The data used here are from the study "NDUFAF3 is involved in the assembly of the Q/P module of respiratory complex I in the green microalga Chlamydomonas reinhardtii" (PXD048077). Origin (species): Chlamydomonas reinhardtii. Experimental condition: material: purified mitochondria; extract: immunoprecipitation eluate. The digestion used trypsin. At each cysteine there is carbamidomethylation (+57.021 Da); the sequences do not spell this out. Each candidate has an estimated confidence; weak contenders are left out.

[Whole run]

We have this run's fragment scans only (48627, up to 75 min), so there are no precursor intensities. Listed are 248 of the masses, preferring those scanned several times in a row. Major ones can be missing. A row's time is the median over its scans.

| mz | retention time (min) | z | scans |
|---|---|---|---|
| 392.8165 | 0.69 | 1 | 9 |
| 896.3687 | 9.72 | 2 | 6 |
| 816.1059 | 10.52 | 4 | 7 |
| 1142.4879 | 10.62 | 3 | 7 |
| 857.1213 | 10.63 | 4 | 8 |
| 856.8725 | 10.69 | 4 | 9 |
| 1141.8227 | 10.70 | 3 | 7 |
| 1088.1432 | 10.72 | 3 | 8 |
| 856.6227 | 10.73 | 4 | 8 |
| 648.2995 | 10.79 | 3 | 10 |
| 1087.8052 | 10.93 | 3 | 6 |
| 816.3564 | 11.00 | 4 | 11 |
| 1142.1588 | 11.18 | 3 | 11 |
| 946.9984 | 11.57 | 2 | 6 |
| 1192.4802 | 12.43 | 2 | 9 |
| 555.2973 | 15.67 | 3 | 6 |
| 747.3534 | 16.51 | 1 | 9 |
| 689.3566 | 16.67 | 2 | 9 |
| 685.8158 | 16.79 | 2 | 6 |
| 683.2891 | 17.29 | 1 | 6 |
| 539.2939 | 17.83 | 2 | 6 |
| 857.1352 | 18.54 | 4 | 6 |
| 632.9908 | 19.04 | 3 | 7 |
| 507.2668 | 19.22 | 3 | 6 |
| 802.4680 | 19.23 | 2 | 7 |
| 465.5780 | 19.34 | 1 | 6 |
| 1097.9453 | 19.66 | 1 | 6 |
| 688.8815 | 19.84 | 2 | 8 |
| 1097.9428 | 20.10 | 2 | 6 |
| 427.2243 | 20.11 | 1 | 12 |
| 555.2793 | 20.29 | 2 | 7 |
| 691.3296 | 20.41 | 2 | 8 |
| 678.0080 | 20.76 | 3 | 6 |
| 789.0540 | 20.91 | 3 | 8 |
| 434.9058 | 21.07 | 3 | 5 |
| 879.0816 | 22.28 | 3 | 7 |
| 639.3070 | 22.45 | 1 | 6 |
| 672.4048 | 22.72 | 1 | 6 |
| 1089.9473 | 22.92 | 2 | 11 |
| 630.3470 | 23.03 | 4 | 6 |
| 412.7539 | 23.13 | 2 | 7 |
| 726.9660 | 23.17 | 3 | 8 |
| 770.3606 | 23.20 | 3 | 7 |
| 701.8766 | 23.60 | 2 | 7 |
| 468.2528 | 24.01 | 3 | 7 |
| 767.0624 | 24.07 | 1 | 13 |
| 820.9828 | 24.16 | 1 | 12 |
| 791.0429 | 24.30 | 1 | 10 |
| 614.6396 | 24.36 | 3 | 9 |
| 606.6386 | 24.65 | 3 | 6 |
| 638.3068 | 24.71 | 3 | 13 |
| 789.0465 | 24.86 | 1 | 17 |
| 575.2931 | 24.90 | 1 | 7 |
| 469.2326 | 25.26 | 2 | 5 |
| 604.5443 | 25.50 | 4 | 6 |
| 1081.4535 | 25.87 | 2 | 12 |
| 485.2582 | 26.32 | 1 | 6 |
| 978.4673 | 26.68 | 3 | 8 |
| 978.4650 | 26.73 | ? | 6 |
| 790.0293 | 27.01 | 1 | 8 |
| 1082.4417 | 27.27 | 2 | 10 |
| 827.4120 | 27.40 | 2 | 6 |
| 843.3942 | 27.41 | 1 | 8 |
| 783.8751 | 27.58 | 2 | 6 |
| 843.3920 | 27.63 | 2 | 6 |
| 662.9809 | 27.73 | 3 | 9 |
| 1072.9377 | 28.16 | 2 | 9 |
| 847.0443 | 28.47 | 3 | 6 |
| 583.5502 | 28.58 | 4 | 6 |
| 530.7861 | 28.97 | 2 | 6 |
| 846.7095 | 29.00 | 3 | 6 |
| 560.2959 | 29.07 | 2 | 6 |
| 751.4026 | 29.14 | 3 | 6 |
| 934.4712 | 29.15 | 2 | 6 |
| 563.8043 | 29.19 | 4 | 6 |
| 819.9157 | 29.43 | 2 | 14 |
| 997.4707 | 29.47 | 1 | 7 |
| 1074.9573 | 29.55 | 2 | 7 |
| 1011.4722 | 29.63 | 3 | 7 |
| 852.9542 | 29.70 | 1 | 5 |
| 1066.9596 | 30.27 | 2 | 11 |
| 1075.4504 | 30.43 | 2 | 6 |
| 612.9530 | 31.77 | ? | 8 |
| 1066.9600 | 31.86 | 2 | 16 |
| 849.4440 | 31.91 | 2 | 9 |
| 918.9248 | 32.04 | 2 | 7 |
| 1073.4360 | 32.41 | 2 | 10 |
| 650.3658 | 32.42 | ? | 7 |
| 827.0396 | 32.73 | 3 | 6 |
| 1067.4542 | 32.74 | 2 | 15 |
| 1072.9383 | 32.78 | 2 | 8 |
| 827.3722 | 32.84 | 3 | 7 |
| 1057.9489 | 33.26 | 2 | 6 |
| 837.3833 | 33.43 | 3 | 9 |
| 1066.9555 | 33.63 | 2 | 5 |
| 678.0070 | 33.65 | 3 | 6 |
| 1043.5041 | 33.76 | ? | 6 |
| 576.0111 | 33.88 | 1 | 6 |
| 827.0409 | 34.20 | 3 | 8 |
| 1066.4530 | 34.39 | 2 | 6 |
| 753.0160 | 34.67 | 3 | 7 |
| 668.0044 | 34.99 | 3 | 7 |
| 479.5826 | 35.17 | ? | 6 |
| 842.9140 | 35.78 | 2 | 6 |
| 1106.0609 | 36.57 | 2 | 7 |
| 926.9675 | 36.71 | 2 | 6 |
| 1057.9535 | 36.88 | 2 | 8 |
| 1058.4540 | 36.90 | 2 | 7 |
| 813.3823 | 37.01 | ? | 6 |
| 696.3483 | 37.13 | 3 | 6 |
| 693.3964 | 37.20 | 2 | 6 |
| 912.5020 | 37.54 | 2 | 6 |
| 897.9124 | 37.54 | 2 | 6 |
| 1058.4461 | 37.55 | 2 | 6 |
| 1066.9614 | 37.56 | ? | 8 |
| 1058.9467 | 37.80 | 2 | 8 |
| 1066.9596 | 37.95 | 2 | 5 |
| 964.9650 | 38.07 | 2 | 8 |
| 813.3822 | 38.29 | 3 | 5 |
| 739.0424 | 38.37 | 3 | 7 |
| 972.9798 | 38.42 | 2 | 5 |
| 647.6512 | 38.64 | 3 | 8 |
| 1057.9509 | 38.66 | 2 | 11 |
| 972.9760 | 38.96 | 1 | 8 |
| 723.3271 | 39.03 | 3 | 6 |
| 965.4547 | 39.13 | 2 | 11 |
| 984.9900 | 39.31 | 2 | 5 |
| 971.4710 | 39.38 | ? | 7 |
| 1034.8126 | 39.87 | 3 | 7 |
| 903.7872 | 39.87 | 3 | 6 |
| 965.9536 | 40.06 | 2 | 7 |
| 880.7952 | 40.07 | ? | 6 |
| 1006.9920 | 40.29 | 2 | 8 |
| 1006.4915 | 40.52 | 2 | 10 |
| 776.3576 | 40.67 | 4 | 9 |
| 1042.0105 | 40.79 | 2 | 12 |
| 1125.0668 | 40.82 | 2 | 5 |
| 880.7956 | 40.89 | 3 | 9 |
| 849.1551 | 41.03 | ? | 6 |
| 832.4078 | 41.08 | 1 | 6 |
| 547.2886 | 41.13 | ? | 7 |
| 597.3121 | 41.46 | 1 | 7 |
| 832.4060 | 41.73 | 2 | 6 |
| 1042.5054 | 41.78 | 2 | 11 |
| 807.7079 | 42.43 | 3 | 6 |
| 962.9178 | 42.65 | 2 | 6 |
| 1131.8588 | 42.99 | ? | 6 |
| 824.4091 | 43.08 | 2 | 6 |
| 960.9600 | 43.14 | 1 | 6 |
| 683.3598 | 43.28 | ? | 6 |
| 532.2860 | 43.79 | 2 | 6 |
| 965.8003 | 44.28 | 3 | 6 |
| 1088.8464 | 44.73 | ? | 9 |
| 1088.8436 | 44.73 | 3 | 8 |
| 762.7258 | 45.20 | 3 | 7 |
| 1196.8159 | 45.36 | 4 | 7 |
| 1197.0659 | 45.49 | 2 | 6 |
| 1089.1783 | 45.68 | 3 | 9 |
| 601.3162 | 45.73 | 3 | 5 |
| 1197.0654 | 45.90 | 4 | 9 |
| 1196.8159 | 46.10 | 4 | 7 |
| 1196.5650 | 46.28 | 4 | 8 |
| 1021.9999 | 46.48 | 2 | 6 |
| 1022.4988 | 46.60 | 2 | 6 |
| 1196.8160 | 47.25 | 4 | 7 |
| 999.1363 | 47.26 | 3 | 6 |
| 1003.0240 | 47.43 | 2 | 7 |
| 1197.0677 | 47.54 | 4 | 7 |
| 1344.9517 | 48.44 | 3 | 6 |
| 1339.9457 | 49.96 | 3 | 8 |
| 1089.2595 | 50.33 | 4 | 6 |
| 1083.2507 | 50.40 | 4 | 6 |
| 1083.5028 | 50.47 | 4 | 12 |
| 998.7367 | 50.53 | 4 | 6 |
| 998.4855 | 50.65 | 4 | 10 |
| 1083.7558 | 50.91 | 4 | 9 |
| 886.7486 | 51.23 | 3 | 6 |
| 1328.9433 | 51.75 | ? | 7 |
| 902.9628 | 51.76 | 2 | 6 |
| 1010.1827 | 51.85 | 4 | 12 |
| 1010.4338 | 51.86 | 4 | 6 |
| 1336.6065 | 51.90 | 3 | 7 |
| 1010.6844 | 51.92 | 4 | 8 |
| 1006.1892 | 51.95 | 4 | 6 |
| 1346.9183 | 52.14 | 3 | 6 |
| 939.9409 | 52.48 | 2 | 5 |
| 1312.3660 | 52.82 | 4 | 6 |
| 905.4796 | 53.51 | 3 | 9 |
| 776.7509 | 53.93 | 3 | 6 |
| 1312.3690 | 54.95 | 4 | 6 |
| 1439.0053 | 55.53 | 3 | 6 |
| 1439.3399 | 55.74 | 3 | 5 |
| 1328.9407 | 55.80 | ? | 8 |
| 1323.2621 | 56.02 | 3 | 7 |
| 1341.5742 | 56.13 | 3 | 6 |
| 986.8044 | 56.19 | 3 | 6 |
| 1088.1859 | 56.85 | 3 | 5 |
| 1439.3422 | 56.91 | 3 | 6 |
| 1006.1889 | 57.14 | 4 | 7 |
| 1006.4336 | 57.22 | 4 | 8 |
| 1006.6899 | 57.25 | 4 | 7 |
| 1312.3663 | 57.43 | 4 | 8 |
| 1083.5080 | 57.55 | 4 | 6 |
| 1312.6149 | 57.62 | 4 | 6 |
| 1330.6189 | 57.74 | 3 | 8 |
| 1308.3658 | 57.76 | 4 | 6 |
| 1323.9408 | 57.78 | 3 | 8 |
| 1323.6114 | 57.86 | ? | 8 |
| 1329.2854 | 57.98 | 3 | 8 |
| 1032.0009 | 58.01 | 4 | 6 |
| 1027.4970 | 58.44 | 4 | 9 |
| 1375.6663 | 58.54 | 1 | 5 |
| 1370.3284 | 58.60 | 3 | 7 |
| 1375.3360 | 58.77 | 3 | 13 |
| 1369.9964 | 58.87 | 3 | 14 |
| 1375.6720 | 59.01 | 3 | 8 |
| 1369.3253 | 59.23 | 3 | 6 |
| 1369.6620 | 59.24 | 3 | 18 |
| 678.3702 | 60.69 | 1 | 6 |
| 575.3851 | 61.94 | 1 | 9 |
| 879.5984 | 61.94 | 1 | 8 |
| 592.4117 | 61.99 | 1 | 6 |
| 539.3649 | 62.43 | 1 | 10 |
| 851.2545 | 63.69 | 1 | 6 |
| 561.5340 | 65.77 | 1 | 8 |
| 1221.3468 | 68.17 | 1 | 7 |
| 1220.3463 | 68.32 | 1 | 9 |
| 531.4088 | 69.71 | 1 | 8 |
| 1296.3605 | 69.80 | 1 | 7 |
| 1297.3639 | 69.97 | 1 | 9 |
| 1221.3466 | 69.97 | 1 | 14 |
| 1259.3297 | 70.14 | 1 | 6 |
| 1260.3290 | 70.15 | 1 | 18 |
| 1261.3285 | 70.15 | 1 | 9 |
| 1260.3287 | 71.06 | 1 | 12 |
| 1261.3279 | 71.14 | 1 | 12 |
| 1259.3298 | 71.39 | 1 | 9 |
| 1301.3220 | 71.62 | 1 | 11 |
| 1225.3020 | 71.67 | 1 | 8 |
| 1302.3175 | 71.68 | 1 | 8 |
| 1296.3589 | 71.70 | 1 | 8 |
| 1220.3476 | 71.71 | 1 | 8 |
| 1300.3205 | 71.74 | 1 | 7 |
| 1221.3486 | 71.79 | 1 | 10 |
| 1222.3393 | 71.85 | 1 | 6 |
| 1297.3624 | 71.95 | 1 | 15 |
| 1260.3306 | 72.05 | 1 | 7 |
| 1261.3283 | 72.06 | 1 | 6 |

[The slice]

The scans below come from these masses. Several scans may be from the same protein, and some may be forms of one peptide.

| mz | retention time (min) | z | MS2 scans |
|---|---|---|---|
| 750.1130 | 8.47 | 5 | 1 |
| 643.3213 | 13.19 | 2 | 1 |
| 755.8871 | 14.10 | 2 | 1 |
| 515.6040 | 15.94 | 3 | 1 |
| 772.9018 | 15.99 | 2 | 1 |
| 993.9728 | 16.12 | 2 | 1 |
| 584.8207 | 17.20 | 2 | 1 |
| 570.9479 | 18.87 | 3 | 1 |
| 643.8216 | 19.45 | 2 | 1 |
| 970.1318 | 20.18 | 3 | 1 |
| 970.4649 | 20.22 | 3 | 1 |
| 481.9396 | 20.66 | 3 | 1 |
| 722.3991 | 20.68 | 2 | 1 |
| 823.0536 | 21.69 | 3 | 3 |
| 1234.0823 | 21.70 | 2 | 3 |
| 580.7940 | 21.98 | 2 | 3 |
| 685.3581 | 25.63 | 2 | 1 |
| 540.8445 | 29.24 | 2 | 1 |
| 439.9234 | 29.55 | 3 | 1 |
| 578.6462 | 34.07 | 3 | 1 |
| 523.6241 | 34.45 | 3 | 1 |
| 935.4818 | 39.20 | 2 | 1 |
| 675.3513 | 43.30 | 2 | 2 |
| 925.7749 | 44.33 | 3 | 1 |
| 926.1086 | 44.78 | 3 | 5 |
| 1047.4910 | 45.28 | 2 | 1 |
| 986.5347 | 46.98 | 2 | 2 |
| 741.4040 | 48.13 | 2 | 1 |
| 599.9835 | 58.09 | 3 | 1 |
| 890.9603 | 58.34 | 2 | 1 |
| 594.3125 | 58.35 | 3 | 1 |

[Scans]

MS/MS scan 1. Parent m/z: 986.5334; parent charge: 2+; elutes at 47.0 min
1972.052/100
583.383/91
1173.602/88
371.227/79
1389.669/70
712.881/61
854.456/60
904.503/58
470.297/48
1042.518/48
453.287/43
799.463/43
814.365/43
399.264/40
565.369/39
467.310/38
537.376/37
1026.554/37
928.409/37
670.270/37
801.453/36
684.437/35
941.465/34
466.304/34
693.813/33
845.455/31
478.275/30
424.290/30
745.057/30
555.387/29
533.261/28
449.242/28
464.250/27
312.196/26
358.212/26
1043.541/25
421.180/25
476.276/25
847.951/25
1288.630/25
Putative IDs: {"VSVLAITDPGDSDIIKTVE": "good, 90%"}
Protein: Ribosomal protein eL8/eL30/eS12/Gadd45 domain-containing protein (CHLRE_10g420750v5, A8ICT1)
Matched peaks: y4 476.28 | y8 904.50 | y11 1173.60 | y12 1288.63 | y13 1389.67 | b4 399.26 | b5 470.30 | b6 583.38 | b7 684.44 | b8 799.46 | b6-H2O 565.37 | b17-H2O++ 854.46 | a6 555.39 | p 1972.05

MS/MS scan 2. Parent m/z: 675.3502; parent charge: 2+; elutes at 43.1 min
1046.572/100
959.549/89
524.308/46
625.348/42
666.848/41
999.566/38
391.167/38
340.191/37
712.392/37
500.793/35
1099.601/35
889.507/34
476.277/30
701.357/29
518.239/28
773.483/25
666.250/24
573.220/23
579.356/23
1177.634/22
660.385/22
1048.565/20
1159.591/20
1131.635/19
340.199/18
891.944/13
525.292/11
Putative IDs: {"ATMSAEVLDALTK": "good, 90%"}
Protein: Malate dehydrogenase, mitochondrial (Q42686)
Matched peaks: y6 660.39 | y9 959.55 | y10 1046.57 | y11 1177.63 | b4 391.17 | y11-H2O 1159.59 | p-NH3++ 666.85

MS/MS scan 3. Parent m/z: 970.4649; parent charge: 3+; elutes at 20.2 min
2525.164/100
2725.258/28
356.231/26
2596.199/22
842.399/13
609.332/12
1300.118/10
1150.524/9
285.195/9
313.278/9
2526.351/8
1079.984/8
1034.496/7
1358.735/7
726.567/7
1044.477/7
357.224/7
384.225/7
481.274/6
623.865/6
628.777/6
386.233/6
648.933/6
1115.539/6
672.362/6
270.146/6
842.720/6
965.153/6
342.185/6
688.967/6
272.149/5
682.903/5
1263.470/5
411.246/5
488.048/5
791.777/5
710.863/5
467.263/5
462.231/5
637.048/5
Putative IDs: {"ALGAAPGAAAAGVDEGAGGEEQAGAGEGRTSPR selected as M+1": "tentative, 55%"}
Protein: Uncharacterized protein (CHLRE_17g696550v5, A0A2K3CNM3), if the peptide is right
Matched peaks: y25++ 1150.52 | y28 2525.16 | y29 2596.20 | b5 384.23 | b6 481.27 | b8 609.33 | y8-NH3 842.40 | a5 356.23

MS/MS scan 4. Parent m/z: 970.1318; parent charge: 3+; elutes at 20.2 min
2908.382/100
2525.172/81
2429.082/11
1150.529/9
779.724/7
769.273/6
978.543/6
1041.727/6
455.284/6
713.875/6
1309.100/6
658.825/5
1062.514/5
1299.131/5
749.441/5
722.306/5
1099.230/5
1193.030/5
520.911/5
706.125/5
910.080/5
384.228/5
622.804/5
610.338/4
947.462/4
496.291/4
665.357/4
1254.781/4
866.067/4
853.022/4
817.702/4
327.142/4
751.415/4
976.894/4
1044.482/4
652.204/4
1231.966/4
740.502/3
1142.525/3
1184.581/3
Putative IDs: {"ALGAAPGAAAAGVDEGAGGEEQAGAGEGRTSPR": "tentative, 60%"}
Protein: Uncharacterized protein (CHLRE_17g696550v5, A0A2K3CNM3), if the peptide is right
Matched peaks: y25++ 1150.53 | y28 2525.17 | b5 384.23 | b10 751.42 | b13 978.54 | p 2908.38

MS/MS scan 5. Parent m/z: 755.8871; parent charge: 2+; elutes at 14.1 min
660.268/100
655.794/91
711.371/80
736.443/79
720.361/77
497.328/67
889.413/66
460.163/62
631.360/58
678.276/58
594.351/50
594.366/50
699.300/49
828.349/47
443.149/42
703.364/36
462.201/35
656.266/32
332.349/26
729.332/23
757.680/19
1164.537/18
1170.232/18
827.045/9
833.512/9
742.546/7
Putative IDs: {"AFQDDTPAAPPPKR": "good, 90%"}
Protein: Cytochrome b6-f complex subunit petO, chloroplastic (PETO, Q9LLC6)
Matched peaks: y4 497.33 | y5 594.37 | y7 736.44 | y8 833.51 | y13++ 720.36 | b4 462.20 | b6 678.28 | y13-H2O++ 711.37 | b6-H2O 660.27 | b8-H2O 828.35

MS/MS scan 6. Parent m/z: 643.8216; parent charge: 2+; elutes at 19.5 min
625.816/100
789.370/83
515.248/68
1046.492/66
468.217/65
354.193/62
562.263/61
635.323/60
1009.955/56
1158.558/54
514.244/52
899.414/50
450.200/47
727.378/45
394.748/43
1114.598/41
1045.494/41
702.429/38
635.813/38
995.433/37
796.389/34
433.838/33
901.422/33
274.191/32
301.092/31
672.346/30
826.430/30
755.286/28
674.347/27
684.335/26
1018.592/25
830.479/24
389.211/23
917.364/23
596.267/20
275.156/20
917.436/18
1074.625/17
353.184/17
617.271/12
Putative IDs: {"QLQQDLGDDVR": "firm, 99%"}
Protein: Uncharacterized protein (CHLRE_12g541950v5, A0A2K3D6U2)
Matched peaks: y2 274.19 | y3 389.21 | y6 674.35 | y7 789.37 | y8 917.44 | y9 1045.49 | y10 1158.56 | y8-H2O 899.41 | y9-H2O++ 514.24 | b3-NH3 353.18 | b5-NH3 596.27 | b9-H2O 995.43

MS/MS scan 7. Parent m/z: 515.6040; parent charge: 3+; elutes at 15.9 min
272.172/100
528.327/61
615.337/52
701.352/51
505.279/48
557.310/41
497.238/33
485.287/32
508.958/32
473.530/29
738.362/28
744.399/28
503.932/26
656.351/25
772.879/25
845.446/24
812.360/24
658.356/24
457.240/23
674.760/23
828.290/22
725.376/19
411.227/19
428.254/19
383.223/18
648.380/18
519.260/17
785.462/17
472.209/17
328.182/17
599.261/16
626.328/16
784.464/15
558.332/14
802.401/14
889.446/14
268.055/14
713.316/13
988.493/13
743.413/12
Putative IDs: {"KAEVVESTSGGLDPR": "good, 90%"}
Protein: Cytochrome b6-f complex subunit petO, chloroplastic (PETO, Q9LLC6)
Matched peaks: y2 272.17 | y5 557.31 | y7 701.35 | y8 802.40 | y9 889.45 | b4 428.25 | b6 656.35 | b10 988.49 | b4-NH3 411.23 | b7-H2O 725.38 | b9-H2O++ 457.24

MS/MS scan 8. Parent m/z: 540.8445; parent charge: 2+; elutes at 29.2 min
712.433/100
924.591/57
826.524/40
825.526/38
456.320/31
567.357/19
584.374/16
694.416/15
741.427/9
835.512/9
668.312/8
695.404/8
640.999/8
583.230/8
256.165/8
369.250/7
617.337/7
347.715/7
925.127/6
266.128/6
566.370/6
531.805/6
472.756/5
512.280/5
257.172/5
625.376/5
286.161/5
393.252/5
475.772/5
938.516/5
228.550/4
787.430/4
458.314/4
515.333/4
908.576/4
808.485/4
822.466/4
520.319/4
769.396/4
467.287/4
Putative IDs: {"GVVLQQPVLK": "firm, 99%"}
Protein: Cytochrome b6-f complex subunit petO, chloroplastic (PETO, Q9LLC6)
Matched peaks: y4 456.32 | y5 584.37 | y6 712.43 | y7 825.53 | y8 924.59 | b3 256.17 | b4 369.25 | b6 625.38 | y5-NH3 567.36 | y6-NH3 695.40 | y7-NH3 808.49 | y7 M+1 826.52

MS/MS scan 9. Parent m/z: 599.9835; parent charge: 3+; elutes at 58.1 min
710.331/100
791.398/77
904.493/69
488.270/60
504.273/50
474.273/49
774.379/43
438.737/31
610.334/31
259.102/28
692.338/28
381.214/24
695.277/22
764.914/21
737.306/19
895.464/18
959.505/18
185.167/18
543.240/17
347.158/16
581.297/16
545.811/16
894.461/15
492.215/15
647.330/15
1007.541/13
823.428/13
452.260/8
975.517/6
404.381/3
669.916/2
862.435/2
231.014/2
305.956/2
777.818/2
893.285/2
Putative IDs: {"QHEPSLVLALEEAFSK": "firm, 99%"}
Protein: ATPase (CHLRE_14g619350v5, A0A2K3CXV0)
Matched peaks: y3 381.21 | y5 581.30 | y6 710.33 | y7 823.43 | y8 894.46 | y9 1007.54 | y9++ 504.27 | b4 492.22 | b6 692.34 | b7 791.40 | b8 904.49 | b9 975.52 | b9++ 488.27 | y6-NH3++ 347.16 | b7-NH3 774.38

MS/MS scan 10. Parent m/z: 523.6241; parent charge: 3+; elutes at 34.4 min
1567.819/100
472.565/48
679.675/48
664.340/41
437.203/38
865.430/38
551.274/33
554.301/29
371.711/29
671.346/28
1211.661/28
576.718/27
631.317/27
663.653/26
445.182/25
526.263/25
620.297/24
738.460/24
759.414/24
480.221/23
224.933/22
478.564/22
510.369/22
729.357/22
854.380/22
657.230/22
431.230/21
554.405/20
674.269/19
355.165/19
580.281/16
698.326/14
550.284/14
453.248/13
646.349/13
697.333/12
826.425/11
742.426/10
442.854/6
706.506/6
Putative IDs: none found

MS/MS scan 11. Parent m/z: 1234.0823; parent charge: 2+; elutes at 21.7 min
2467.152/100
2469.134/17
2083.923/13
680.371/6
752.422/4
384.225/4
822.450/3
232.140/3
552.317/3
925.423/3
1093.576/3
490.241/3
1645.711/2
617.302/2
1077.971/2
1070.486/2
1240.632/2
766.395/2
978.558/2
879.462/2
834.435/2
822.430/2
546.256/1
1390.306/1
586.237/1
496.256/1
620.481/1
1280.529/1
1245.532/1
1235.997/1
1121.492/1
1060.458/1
Putative IDs: {"ALGAAPGAAAAGVDEGAGGEEQAGAGEGR": "good, 90%"}
Protein: Uncharacterized protein (CHLRE_17g696550v5, A0A2K3CNM3)
Matched peaks: y2 232.14 | y6 546.26 | y7 617.30 | y11 1060.46 | y14 1245.53 | y18 1645.71 | y24 2083.92 | y25++ 1077.97 | b5 384.23 | b9 680.37 | b11 822.45 | b12 879.46 | b14 1093.58 | p 2467.15

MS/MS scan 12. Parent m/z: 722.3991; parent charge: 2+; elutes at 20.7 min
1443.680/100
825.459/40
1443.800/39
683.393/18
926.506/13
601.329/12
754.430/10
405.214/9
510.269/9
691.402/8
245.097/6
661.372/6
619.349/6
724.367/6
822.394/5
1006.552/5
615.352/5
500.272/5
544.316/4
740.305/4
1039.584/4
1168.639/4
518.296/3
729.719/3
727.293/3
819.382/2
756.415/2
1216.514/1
Putative IDs: {"FKELTAAAPTAPAR": "good, 90%"}
Protein: ATPase (CHLRE_14g619350v5, A0A2K3CXV0)
Matched peaks: y7 683.39 | y8 754.43 | y9 825.46 | y10 926.51 | y11 1039.58 | y12 1168.64 | b3 405.21 | b4 518.30 | b5 619.35 | b5-H2O 601.33 | p 1443.80

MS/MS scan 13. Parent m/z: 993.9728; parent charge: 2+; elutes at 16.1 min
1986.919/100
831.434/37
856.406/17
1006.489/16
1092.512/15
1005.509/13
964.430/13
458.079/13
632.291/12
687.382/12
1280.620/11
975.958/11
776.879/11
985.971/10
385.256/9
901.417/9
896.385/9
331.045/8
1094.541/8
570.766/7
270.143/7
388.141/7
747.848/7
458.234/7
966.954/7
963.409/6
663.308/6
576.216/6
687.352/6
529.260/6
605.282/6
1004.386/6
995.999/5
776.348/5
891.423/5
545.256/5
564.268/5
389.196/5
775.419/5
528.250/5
Putative IDs: {"STSLSSSGSTSSSGSSSAGPLR": "good, 90%"}
Protein: Methylenetetrahydrofolate reductase (NAD(P)H) (CHLRE_16g676600v5, A0A2K3CVC3)
Matched peaks: y3 385.26 | y7 687.38 | y9 831.43 | y11 1005.51 | y12 1092.51 | y14 1280.62 | y19++ 856.41 | b4 389.20 | y17-NH3++ 747.85 | y20-NH3++ 891.42 | b6-H2O 545.26 | b7-H2O 632.29 | b9-H2O 776.35 | b11-H2O 964.43 | p 1986.92

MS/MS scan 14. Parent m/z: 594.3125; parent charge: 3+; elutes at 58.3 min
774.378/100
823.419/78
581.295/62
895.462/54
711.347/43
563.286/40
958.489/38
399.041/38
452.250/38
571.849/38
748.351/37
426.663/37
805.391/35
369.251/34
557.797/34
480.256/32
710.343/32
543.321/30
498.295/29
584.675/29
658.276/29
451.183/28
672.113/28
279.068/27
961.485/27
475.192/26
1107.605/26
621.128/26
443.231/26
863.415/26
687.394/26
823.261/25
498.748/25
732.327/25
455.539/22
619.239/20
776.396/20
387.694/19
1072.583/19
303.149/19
Relative to scan 9, the neutral mass is about 17.01 Da lighter. The peaks in common include scan 9's y5, y6 and y7. Moved by the same mass: scan 9's b4 to 475.19, b7 to 774.38, b9 to 958.49.
Putative IDs: {"[-17.0265]-QHEPSLVLALEEAFSK": "good, 90%"}
Protein: ATPase (CHLRE_14g619350v5, A0A2K3CXV0)
Matched peaks: y4 452.25 | y5 581.30 | y6 710.34 | y7 823.42 | b4 475.19 | b7 774.38 | b7++ 387.69 | b9 958.49 | y5-H2O 563.29 | b6-NH3 658.28

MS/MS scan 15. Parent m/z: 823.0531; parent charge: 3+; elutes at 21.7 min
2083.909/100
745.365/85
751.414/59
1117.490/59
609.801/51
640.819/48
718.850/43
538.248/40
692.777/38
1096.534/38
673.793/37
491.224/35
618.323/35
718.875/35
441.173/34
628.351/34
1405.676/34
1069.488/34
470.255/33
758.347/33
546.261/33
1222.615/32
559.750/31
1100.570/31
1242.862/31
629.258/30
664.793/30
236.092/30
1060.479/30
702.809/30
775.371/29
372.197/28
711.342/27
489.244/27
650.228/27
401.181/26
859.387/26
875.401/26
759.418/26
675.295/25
The same neutral mass as scan 11, at another charge and at about the same time. The peaks in common include scan 11's y6, y11 and y24.
Putative IDs: {"ALGAAPGAAAAGVDEGAGGEEQAGAGEGR": "good, 90%"}
Protein: Uncharacterized protein (CHLRE_17g696550v5, A0A2K3CNM3)
Matched peaks: y5 489.24 | y6 546.26 | y8 745.37 | y11 1060.48 | y12 1117.49 | y24 2083.91 | b10 751.41 | b15 1222.62 | y4-NH3 401.18 | y25-NH3++ 1069.49

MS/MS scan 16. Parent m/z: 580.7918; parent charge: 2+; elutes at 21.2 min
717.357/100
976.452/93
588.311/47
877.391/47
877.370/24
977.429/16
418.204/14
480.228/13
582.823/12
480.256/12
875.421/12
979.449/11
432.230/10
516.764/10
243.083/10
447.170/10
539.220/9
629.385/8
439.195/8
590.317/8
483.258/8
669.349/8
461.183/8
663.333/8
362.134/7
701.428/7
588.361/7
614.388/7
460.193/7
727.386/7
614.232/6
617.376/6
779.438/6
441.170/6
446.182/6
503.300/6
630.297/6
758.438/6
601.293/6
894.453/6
Putative IDs: {"AIVCEGLGDAR": "firm, 99%"}
Protein: Enoyl reductase (ER) domain-containing protein (CHLRE_16g674050v5, A0A2K3CVJ6)
Matched peaks: y4 418.20 | y6 588.31 | y7 717.36 | y8 877.39 | y8++ 439.20 | y9 976.45 | b6 630.30

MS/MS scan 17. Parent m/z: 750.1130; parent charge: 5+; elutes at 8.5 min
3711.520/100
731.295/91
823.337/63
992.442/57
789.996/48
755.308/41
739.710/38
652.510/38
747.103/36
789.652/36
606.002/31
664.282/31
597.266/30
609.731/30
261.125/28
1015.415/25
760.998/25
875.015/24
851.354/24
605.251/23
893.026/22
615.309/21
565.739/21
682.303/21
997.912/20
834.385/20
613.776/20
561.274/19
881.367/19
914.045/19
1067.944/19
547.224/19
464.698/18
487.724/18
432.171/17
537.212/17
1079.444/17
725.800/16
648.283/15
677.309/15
Putative IDs: {"AGHPPESSAASNSSTSSGGSGTGAGSRDDEHGDGQDSSSR": "tentative, 60%"}
Protein: Uncharacterized protein (CHLRE_12g541950v5, A0A2K3D6U2), if the peptide is right
Matched peaks: y8 851.35 | y20+++ 664.28 | y22++ 1067.94 | y23+++ 731.30 | b9 834.39 | b11 992.44 | b13++ 597.27 | b11-H2O++ 487.72 | b15-H2O++ 682.30 | b16-H2O++ 725.80

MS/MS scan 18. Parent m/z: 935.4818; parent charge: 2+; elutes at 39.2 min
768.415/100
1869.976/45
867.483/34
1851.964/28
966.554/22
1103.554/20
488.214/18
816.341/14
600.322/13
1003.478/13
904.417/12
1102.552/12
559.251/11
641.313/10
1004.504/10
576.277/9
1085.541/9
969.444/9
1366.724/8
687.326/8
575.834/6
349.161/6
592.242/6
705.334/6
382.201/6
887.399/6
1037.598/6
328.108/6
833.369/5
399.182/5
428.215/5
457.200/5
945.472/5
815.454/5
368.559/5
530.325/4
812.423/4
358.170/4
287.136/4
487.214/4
Putative IDs: {"QTGAFAEQAVVPAPAAWR": "firm, 99%"}
Protein: Enoyl reductase (ER) domain-containing protein (CHLRE_16g674050v5, A0A2K3CVJ6)
Matched peaks: y5 600.32 | y7 768.42 | y8 867.48 | y9 966.55 | y10 1037.60 | b3 287.14 | b4 358.17 | b6 576.28 | b7 705.33 | b8 833.37 | b9 904.42 | b10 1003.48 | b11 1102.55 | y16-NH3++ 812.42 | b5-NH3 488.21 | b6-NH3 559.25 | b8-NH3 816.34 | b9-NH3 887.40 | b11-NH3 1085.54 | int(EQAV) 428.22

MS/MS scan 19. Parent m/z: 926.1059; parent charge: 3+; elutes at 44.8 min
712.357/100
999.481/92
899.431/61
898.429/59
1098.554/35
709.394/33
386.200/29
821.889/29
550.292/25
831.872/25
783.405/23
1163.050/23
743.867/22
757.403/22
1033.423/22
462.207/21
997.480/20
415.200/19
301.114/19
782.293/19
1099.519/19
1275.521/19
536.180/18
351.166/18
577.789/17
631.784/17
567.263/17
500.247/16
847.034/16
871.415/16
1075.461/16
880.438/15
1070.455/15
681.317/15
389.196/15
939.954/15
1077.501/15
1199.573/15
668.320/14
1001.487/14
Putative IDs: {"GLN[+0.9840]GAPVVECTYVESTVTDAPYFASK": "fair, 75%"}
Protein: Malate dehydrogenase, mitochondrial (Q42686), if the peptide is right
Matched peaks: y6 712.36 | y7 783.41 | y8 898.43 | y9 999.48 | y9++ 500.25 | y10 1098.55 | y11 1199.57 | b8 709.39 | b11 1099.52 | y8 M+1 899.43

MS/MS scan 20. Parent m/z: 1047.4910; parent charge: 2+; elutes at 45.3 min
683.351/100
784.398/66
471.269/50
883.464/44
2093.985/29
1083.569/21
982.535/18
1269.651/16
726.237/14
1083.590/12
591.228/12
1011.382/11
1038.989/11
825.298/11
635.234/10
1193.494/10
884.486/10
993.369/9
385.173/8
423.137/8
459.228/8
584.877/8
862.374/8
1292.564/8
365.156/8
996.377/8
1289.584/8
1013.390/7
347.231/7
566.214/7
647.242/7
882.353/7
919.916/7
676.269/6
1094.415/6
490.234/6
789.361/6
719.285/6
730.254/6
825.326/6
Putative IDs: {"TDSFDCVWTVVTPDPAQR": "firm, 99%"}
Protein: Uncharacterized protein (CHLRE_13g564400v5, A8HRH3)
Matched peaks: y4 471.27 | y6 683.35 | y7 784.40 | y8 883.46 | y9 982.54 | y10 1083.57 | y11 1269.65 | b5 566.21 | b6 726.24 | b7 825.30 | b8 1011.38 | b8-H2O 993.37 | b9-H2O 1094.42 | b10-H2O 1193.49 | b11-H2O 1292.56 | p-NH3++ 1038.99 | int(FDC) 423.14

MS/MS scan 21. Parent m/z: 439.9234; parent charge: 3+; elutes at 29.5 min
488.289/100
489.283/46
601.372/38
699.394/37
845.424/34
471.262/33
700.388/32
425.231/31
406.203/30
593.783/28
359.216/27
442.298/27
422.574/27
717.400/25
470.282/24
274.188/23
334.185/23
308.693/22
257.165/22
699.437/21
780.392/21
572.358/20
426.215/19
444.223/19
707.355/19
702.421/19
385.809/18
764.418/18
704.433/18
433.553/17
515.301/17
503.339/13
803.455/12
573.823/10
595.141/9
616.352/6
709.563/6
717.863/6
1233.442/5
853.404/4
Putative IDs: {"KVMGVTTLDVVR": "firm, 99%"}
Protein: Malate dehydrogenase, mitochondrial (Q42686)
Matched peaks: y2 274.19 | y4 488.29 | y5 601.37 | y6 702.42 | y7 803.46 | b3 359.22 | b5 515.30 | b6 616.35 | b7 717.40 | y2-NH3 257.17 | y4-H2O 470.28 | y4-NH3 471.26 | b7-H2O 699.39

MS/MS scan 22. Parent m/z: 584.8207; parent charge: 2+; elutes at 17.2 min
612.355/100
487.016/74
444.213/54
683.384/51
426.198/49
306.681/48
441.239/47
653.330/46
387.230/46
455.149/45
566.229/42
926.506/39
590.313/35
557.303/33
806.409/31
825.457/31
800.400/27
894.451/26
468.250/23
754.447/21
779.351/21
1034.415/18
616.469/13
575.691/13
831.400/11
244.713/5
Compared with scan 12, the neutral mass is about 275.16 Da lighter. Recurring here: that scan's y7, y9 and y10.
Putative IDs: {"ELTAAAPTAPAR": "good, 90%"}
Protein: ATPase (CHLRE_14g619350v5, A0A2K3CXV0)
Matched peaks: y6 612.36 | y6++ 306.68 | y7 683.38 | y9 825.46 | y10 926.51 | b6 557.30 | b5-H2O 468.25

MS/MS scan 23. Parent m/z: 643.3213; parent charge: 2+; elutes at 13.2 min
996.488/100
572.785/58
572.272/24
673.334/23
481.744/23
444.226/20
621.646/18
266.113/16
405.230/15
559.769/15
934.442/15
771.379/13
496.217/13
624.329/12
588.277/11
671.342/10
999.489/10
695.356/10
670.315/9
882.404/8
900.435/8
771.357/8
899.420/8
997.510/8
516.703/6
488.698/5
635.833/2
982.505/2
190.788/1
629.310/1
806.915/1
Putative IDs: {"AAFPGATHETAGR": "firm, 99%"}
Protein: Uncharacterized protein (CHLRE_17g696550v5, A0A2K3CNM3)
Matched peaks: y6 670.32 | y7 771.38 | y9 899.42 | y10 996.49 | y11++ 572.27 | b5 444.23 | b9 882.40

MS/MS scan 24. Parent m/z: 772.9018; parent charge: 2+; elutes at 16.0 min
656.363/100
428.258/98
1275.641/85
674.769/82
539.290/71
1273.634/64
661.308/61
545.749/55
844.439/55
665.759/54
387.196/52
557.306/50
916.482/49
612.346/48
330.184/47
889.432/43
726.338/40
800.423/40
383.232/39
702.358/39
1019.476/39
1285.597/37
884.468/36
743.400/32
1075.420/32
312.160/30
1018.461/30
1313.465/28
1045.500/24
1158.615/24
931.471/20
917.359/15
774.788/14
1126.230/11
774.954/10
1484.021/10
Same neutral mass as scan 7, in a different charge state and at about the same time. The peaks in common include that scan's b4, b6, y5 and y9.
Putative IDs: {"KAEVVESTSGGLDPR": "firm, 99%"}
Protein: Cytochrome b6-f complex subunit petO, chloroplastic (PETO, Q9LLC6)
Matched peaks: y3 387.20 | y5 557.31 | y9 889.43 | y10 1018.46 | b4 428.26 | b6 656.36 | b7 743.40 | b8 844.44 | b9 931.47 | b11 1045.50 | b12 1158.62 | b13 1273.63 | y5-H2O 539.29 | b3-NH3 312.16

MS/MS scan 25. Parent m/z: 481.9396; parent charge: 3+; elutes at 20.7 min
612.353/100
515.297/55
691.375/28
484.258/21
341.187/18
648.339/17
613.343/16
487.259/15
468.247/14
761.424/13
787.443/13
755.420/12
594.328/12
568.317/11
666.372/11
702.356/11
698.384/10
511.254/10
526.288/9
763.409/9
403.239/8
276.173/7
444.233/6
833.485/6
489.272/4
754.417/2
Putative IDs: {"FKELTAAAPTAPAR": "good, 90%"}
Protein: ATPase (CHLRE_14g619350v5, A0A2K3CXV0)
Matched peaks: y5 515.30 | y6 612.35 | y8 754.42 | b2 276.17 | b7 761.42 | int(AAPT) 341.19

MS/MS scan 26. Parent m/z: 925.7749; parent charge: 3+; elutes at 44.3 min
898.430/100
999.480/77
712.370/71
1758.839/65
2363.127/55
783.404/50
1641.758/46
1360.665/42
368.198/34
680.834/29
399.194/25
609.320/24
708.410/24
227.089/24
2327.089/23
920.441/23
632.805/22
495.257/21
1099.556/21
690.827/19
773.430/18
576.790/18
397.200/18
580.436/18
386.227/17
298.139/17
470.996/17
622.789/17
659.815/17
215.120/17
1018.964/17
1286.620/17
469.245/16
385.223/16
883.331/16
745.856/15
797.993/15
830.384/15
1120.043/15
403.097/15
Putative IDs: {"GLNGAPVVECTYVESTVTDAPYFASK": "good, 90%"}
Protein: Malate dehydrogenase, mitochondrial (Q42686)
Matched peaks: y6 712.37 | y7 783.40 | y8 898.43 | y9 999.48 | y12 1286.62 | y21 2363.13 | b8 708.41 | b13 1360.67 | b17-H2O 1758.84

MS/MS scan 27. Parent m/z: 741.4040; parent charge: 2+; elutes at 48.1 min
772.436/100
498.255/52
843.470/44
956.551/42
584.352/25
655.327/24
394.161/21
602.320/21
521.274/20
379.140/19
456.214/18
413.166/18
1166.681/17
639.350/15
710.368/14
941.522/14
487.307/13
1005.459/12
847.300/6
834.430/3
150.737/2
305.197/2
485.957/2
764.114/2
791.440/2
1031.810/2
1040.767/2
Putative IDs: {"EADPLLAVADGIAAR": "firm, 99%"}
Protein: ATPase (CHLRE_14g619350v5, A0A2K3CXV0)
Matched peaks: y5 487.31 | y6 602.32 | y8 772.44 | y9 843.47 | y10 956.55 | y12 1166.68 | b4 413.17 | b7 710.37 | b8-H2O 791.44

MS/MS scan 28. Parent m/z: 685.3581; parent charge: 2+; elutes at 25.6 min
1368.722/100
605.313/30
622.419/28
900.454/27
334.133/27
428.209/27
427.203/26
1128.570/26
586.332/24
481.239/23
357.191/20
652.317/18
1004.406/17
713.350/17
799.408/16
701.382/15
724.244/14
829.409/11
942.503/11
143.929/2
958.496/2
Putative IDs: {"LQDALDQGLSGPR": "good, 90%"}
Protein: Ion transport domain-containing protein (CHLRE_10g434600v5, A0A2K3DA34)
Matched peaks: y6 586.33 | y8 829.41 | y9 942.50 | y11 1128.57 | b4 428.21

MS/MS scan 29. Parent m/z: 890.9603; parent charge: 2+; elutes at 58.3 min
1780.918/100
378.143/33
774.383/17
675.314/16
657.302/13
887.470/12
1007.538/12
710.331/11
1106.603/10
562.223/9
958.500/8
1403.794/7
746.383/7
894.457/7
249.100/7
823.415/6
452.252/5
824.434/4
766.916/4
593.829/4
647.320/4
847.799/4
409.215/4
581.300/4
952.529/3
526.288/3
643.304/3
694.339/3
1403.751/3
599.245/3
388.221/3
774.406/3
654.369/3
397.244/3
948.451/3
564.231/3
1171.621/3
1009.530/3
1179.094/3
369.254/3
Same neutral mass as scan 14, at another charge and at about the same time. Shared peaks include scan 14's b7, b9, y4, y5, y6 and y7.
Putative IDs: {"[-17.0265]-QHEPSLVLALEEAFSK": "firm, 99%"}
Protein: ATPase (CHLRE_14g619350v5, A0A2K3CXV0)
Matched peaks: y4 452.25 | y5 581.30 | y6 710.33 | y7 823.42 | y8 894.46 | y9 1007.54 | y10 1106.60 | y13 1403.79 | y14++ 766.92 | b2 249.10 | b3 378.14 | b5 562.22 | b6 675.31 | b7 774.38 | b8 887.47 | b9 958.50 | b6-H2O 657.30 | a6 647.32 | a7 746.38 | p 1780.92 | int(PSLV) 397.24

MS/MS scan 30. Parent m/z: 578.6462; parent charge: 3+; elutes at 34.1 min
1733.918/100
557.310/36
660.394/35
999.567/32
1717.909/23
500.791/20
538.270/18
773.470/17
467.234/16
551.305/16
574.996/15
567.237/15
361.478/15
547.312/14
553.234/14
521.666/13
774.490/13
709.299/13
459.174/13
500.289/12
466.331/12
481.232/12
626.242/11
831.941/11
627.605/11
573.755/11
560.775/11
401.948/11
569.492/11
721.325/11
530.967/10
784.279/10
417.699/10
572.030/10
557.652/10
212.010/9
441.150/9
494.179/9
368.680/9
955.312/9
Putative IDs: {"AGLKAM[+15.9949]M[+15.9949]PELLASIEK": "good, 90%"}
Protein: Malate dehydrogenase, mitochondrial (Q42686)
Matched peaks: y5 547.31 | y6 660.39 | y7 773.47 | y9 999.57 | y9++ 500.29 | y15++ 831.94 | b9++ 481.23 | p-CH4SO+++ 557.31 | p 1733.92

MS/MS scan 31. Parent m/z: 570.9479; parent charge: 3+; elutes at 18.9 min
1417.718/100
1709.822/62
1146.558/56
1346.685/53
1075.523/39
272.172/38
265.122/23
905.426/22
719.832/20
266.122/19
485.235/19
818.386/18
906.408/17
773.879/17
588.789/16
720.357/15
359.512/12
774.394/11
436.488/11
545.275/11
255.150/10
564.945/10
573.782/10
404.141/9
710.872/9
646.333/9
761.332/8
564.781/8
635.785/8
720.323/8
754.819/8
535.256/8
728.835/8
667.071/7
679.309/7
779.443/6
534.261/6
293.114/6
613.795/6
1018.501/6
Putative IDs: {"YEAGLSTGQYRPDPR selected as M+1": "firm, 99%"}
Protein: ATPase (CHLRE_14g619350v5, A0A2K3CXV0)
Matched peaks: y2 272.17 | y9++ 545.28 | y10++ 588.79 | y12 1346.69 | y13 1417.72 | y14++ 773.88 | b2 293.11 | b5 534.26 | b11++ 613.80 | b13++ 719.83 | y2-NH3 255.15 | a2 265.12 | p-NH3+++ 564.95 | p 1709.82

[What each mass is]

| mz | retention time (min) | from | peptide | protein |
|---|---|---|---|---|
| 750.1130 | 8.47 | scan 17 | AGHPPESSAASNSSTSSGGSGTGAGSRDDEHGDGQDSSSR (uncertain) | Uncharacterized protein (A0A2K3D6U2), if the peptide is right |
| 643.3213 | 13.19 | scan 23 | AAFPGATHETAGR | Uncharacterized protein (A0A2K3CNM3) |
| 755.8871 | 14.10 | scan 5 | AFQDDTPAAPPPKR | PETO |
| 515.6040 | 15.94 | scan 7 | KAEVVESTSGGLDPR | PETO |
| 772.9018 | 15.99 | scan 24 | KAEVVESTSGGLDPR | PETO |
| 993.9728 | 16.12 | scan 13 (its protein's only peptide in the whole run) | STSLSSSGSTSSSGSSSAGPLR | Methylenetetrahydrofolate reductase (NAD(P)H) (A0A2K3CVC3) (rests on one peptide) |
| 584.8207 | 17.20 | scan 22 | ELTAAAPTAPAR | ATPase (A0A2K3CXV0) |
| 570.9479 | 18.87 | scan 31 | YEAGLSTGQYRPDPR selected as M+1 | ATPase (A0A2K3CXV0) |
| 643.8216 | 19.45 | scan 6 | QLQQDLGDDVR | Uncharacterized protein (A0A2K3D6U2) |
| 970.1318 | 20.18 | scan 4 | ALGAAPGAAAAGVDEGAGGEEQAGAGEGRTSPR (uncertain) | Uncharacterized protein (A0A2K3CNM3), if the peptide is right |
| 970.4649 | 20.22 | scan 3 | ALGAAPGAAAAGVDEGAGGEEQAGAGEGRTSPR selected as M+1 (uncertain) | Uncharacterized protein (A0A2K3CNM3), if the peptide is right |
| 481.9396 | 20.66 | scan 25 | FKELTAAAPTAPAR | ATPase (A0A2K3CXV0) |
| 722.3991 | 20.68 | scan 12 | FKELTAAAPTAPAR | ATPase (A0A2K3CXV0) |
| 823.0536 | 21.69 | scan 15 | ALGAAPGAAAAGVDEGAGGEEQAGAGEGR | Uncharacterized protein (A0A2K3CNM3) |
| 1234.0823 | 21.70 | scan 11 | ALGAAPGAAAAGVDEGAGGEEQAGAGEGR | Uncharacterized protein (A0A2K3CNM3) |
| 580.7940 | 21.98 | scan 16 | AIVCEGLGDAR | Enoyl reductase (ER) domain-containing protein (A0A2K3CVJ6) |
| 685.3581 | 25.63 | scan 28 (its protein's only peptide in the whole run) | LQDALDQGLSGPR | Ion transport domain-containing protein (A0A2K3DA34) (rests on one peptide) |
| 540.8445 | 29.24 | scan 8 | GVVLQQPVLK | PETO |
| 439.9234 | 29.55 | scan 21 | KVMGVTTLDVVR | Malate dehydrogenase, mitochondrial (Q42686) |
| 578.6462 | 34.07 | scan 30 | AGLKAM[+15.9949]M[+15.9949]PELLASIEK | Malate dehydrogenase, mitochondrial (Q42686) |
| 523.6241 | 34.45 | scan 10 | no label | - |
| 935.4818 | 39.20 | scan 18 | QTGAFAEQAVVPAPAAWR | Enoyl reductase (ER) domain-containing protein (A0A2K3CVJ6) |
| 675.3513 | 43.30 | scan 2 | ATMSAEVLDALTK | Malate dehydrogenase, mitochondrial (Q42686) |
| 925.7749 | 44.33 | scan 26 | GLNGAPVVECTYVESTVTDAPYFASK | Malate dehydrogenase, mitochondrial (Q42686) |
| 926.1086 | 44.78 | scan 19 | GLN[+0.9840]GAPVVECTYVESTVTDAPYFASK (uncertain) | Malate dehydrogenase, mitochondrial (Q42686), if the peptide is right |
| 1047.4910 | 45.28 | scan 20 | TDSFDCVWTVVTPDPAQR | Uncharacterized protein (A8HRH3) |
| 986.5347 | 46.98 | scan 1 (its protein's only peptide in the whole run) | VSVLAITDPGDSDIIKTVE | Ribosomal protein eL8/eL30/eS12/Gadd45 domain-containing protein (A8ICT1) (rests on one peptide) |
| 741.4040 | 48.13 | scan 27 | EADPLLAVADGIAAR | ATPase (A0A2K3CXV0) |
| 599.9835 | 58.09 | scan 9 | QHEPSLVLALEEAFSK | ATPase (A0A2K3CXV0) |
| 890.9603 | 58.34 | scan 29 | [-17.0265]-QHEPSLVLALEEAFSK | ATPase (A0A2K3CXV0) |
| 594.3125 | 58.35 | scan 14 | [-17.0265]-QHEPSLVLALEEAFSK | ATPase (A0A2K3CXV0) |

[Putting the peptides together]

- Scans 2, 21, 26 and 30: 4 peptides of Malate dehydrogenase, mitochondrial (Q42686). These scans cover residues 202-213, 253-265, 302-327 and 350-365 of its 373 residues. Scan 19 may belong here too.
- Scans 5, 7, 8 and 24: 3 peptides of Cytochrome b6-f complex subunit petO, chloroplastic (PETO, Q9LLC6). These scans cover residues 52-61, 63-76 and 101-115 of its 198 residues.
- Scans 9, 12, 14, 22, 25, 27, 29 and 31: 5 peptides of ATPase (CHLRE_14g619350v5, A0A2K3CXV0). These scans cover residues 102-116, 269-283, 409-422 and 566-581 of its 591 residues.
- Scans 11, 15 and 23: 2 peptides of Uncharacterized protein (CHLRE_17g696550v5, A0A2K3CNM3). These scans cover residues 29-41 and 373-401 of its 412 residues. Scans 3 and 4 may belong here too.
- Scans 16 and 18: 2 peptides of Enoyl reductase (ER) domain-containing protein (CHLRE_16g674050v5, A0A2K3CVJ6). These scans cover residues 3-13 and 96-113 of its 340 residues.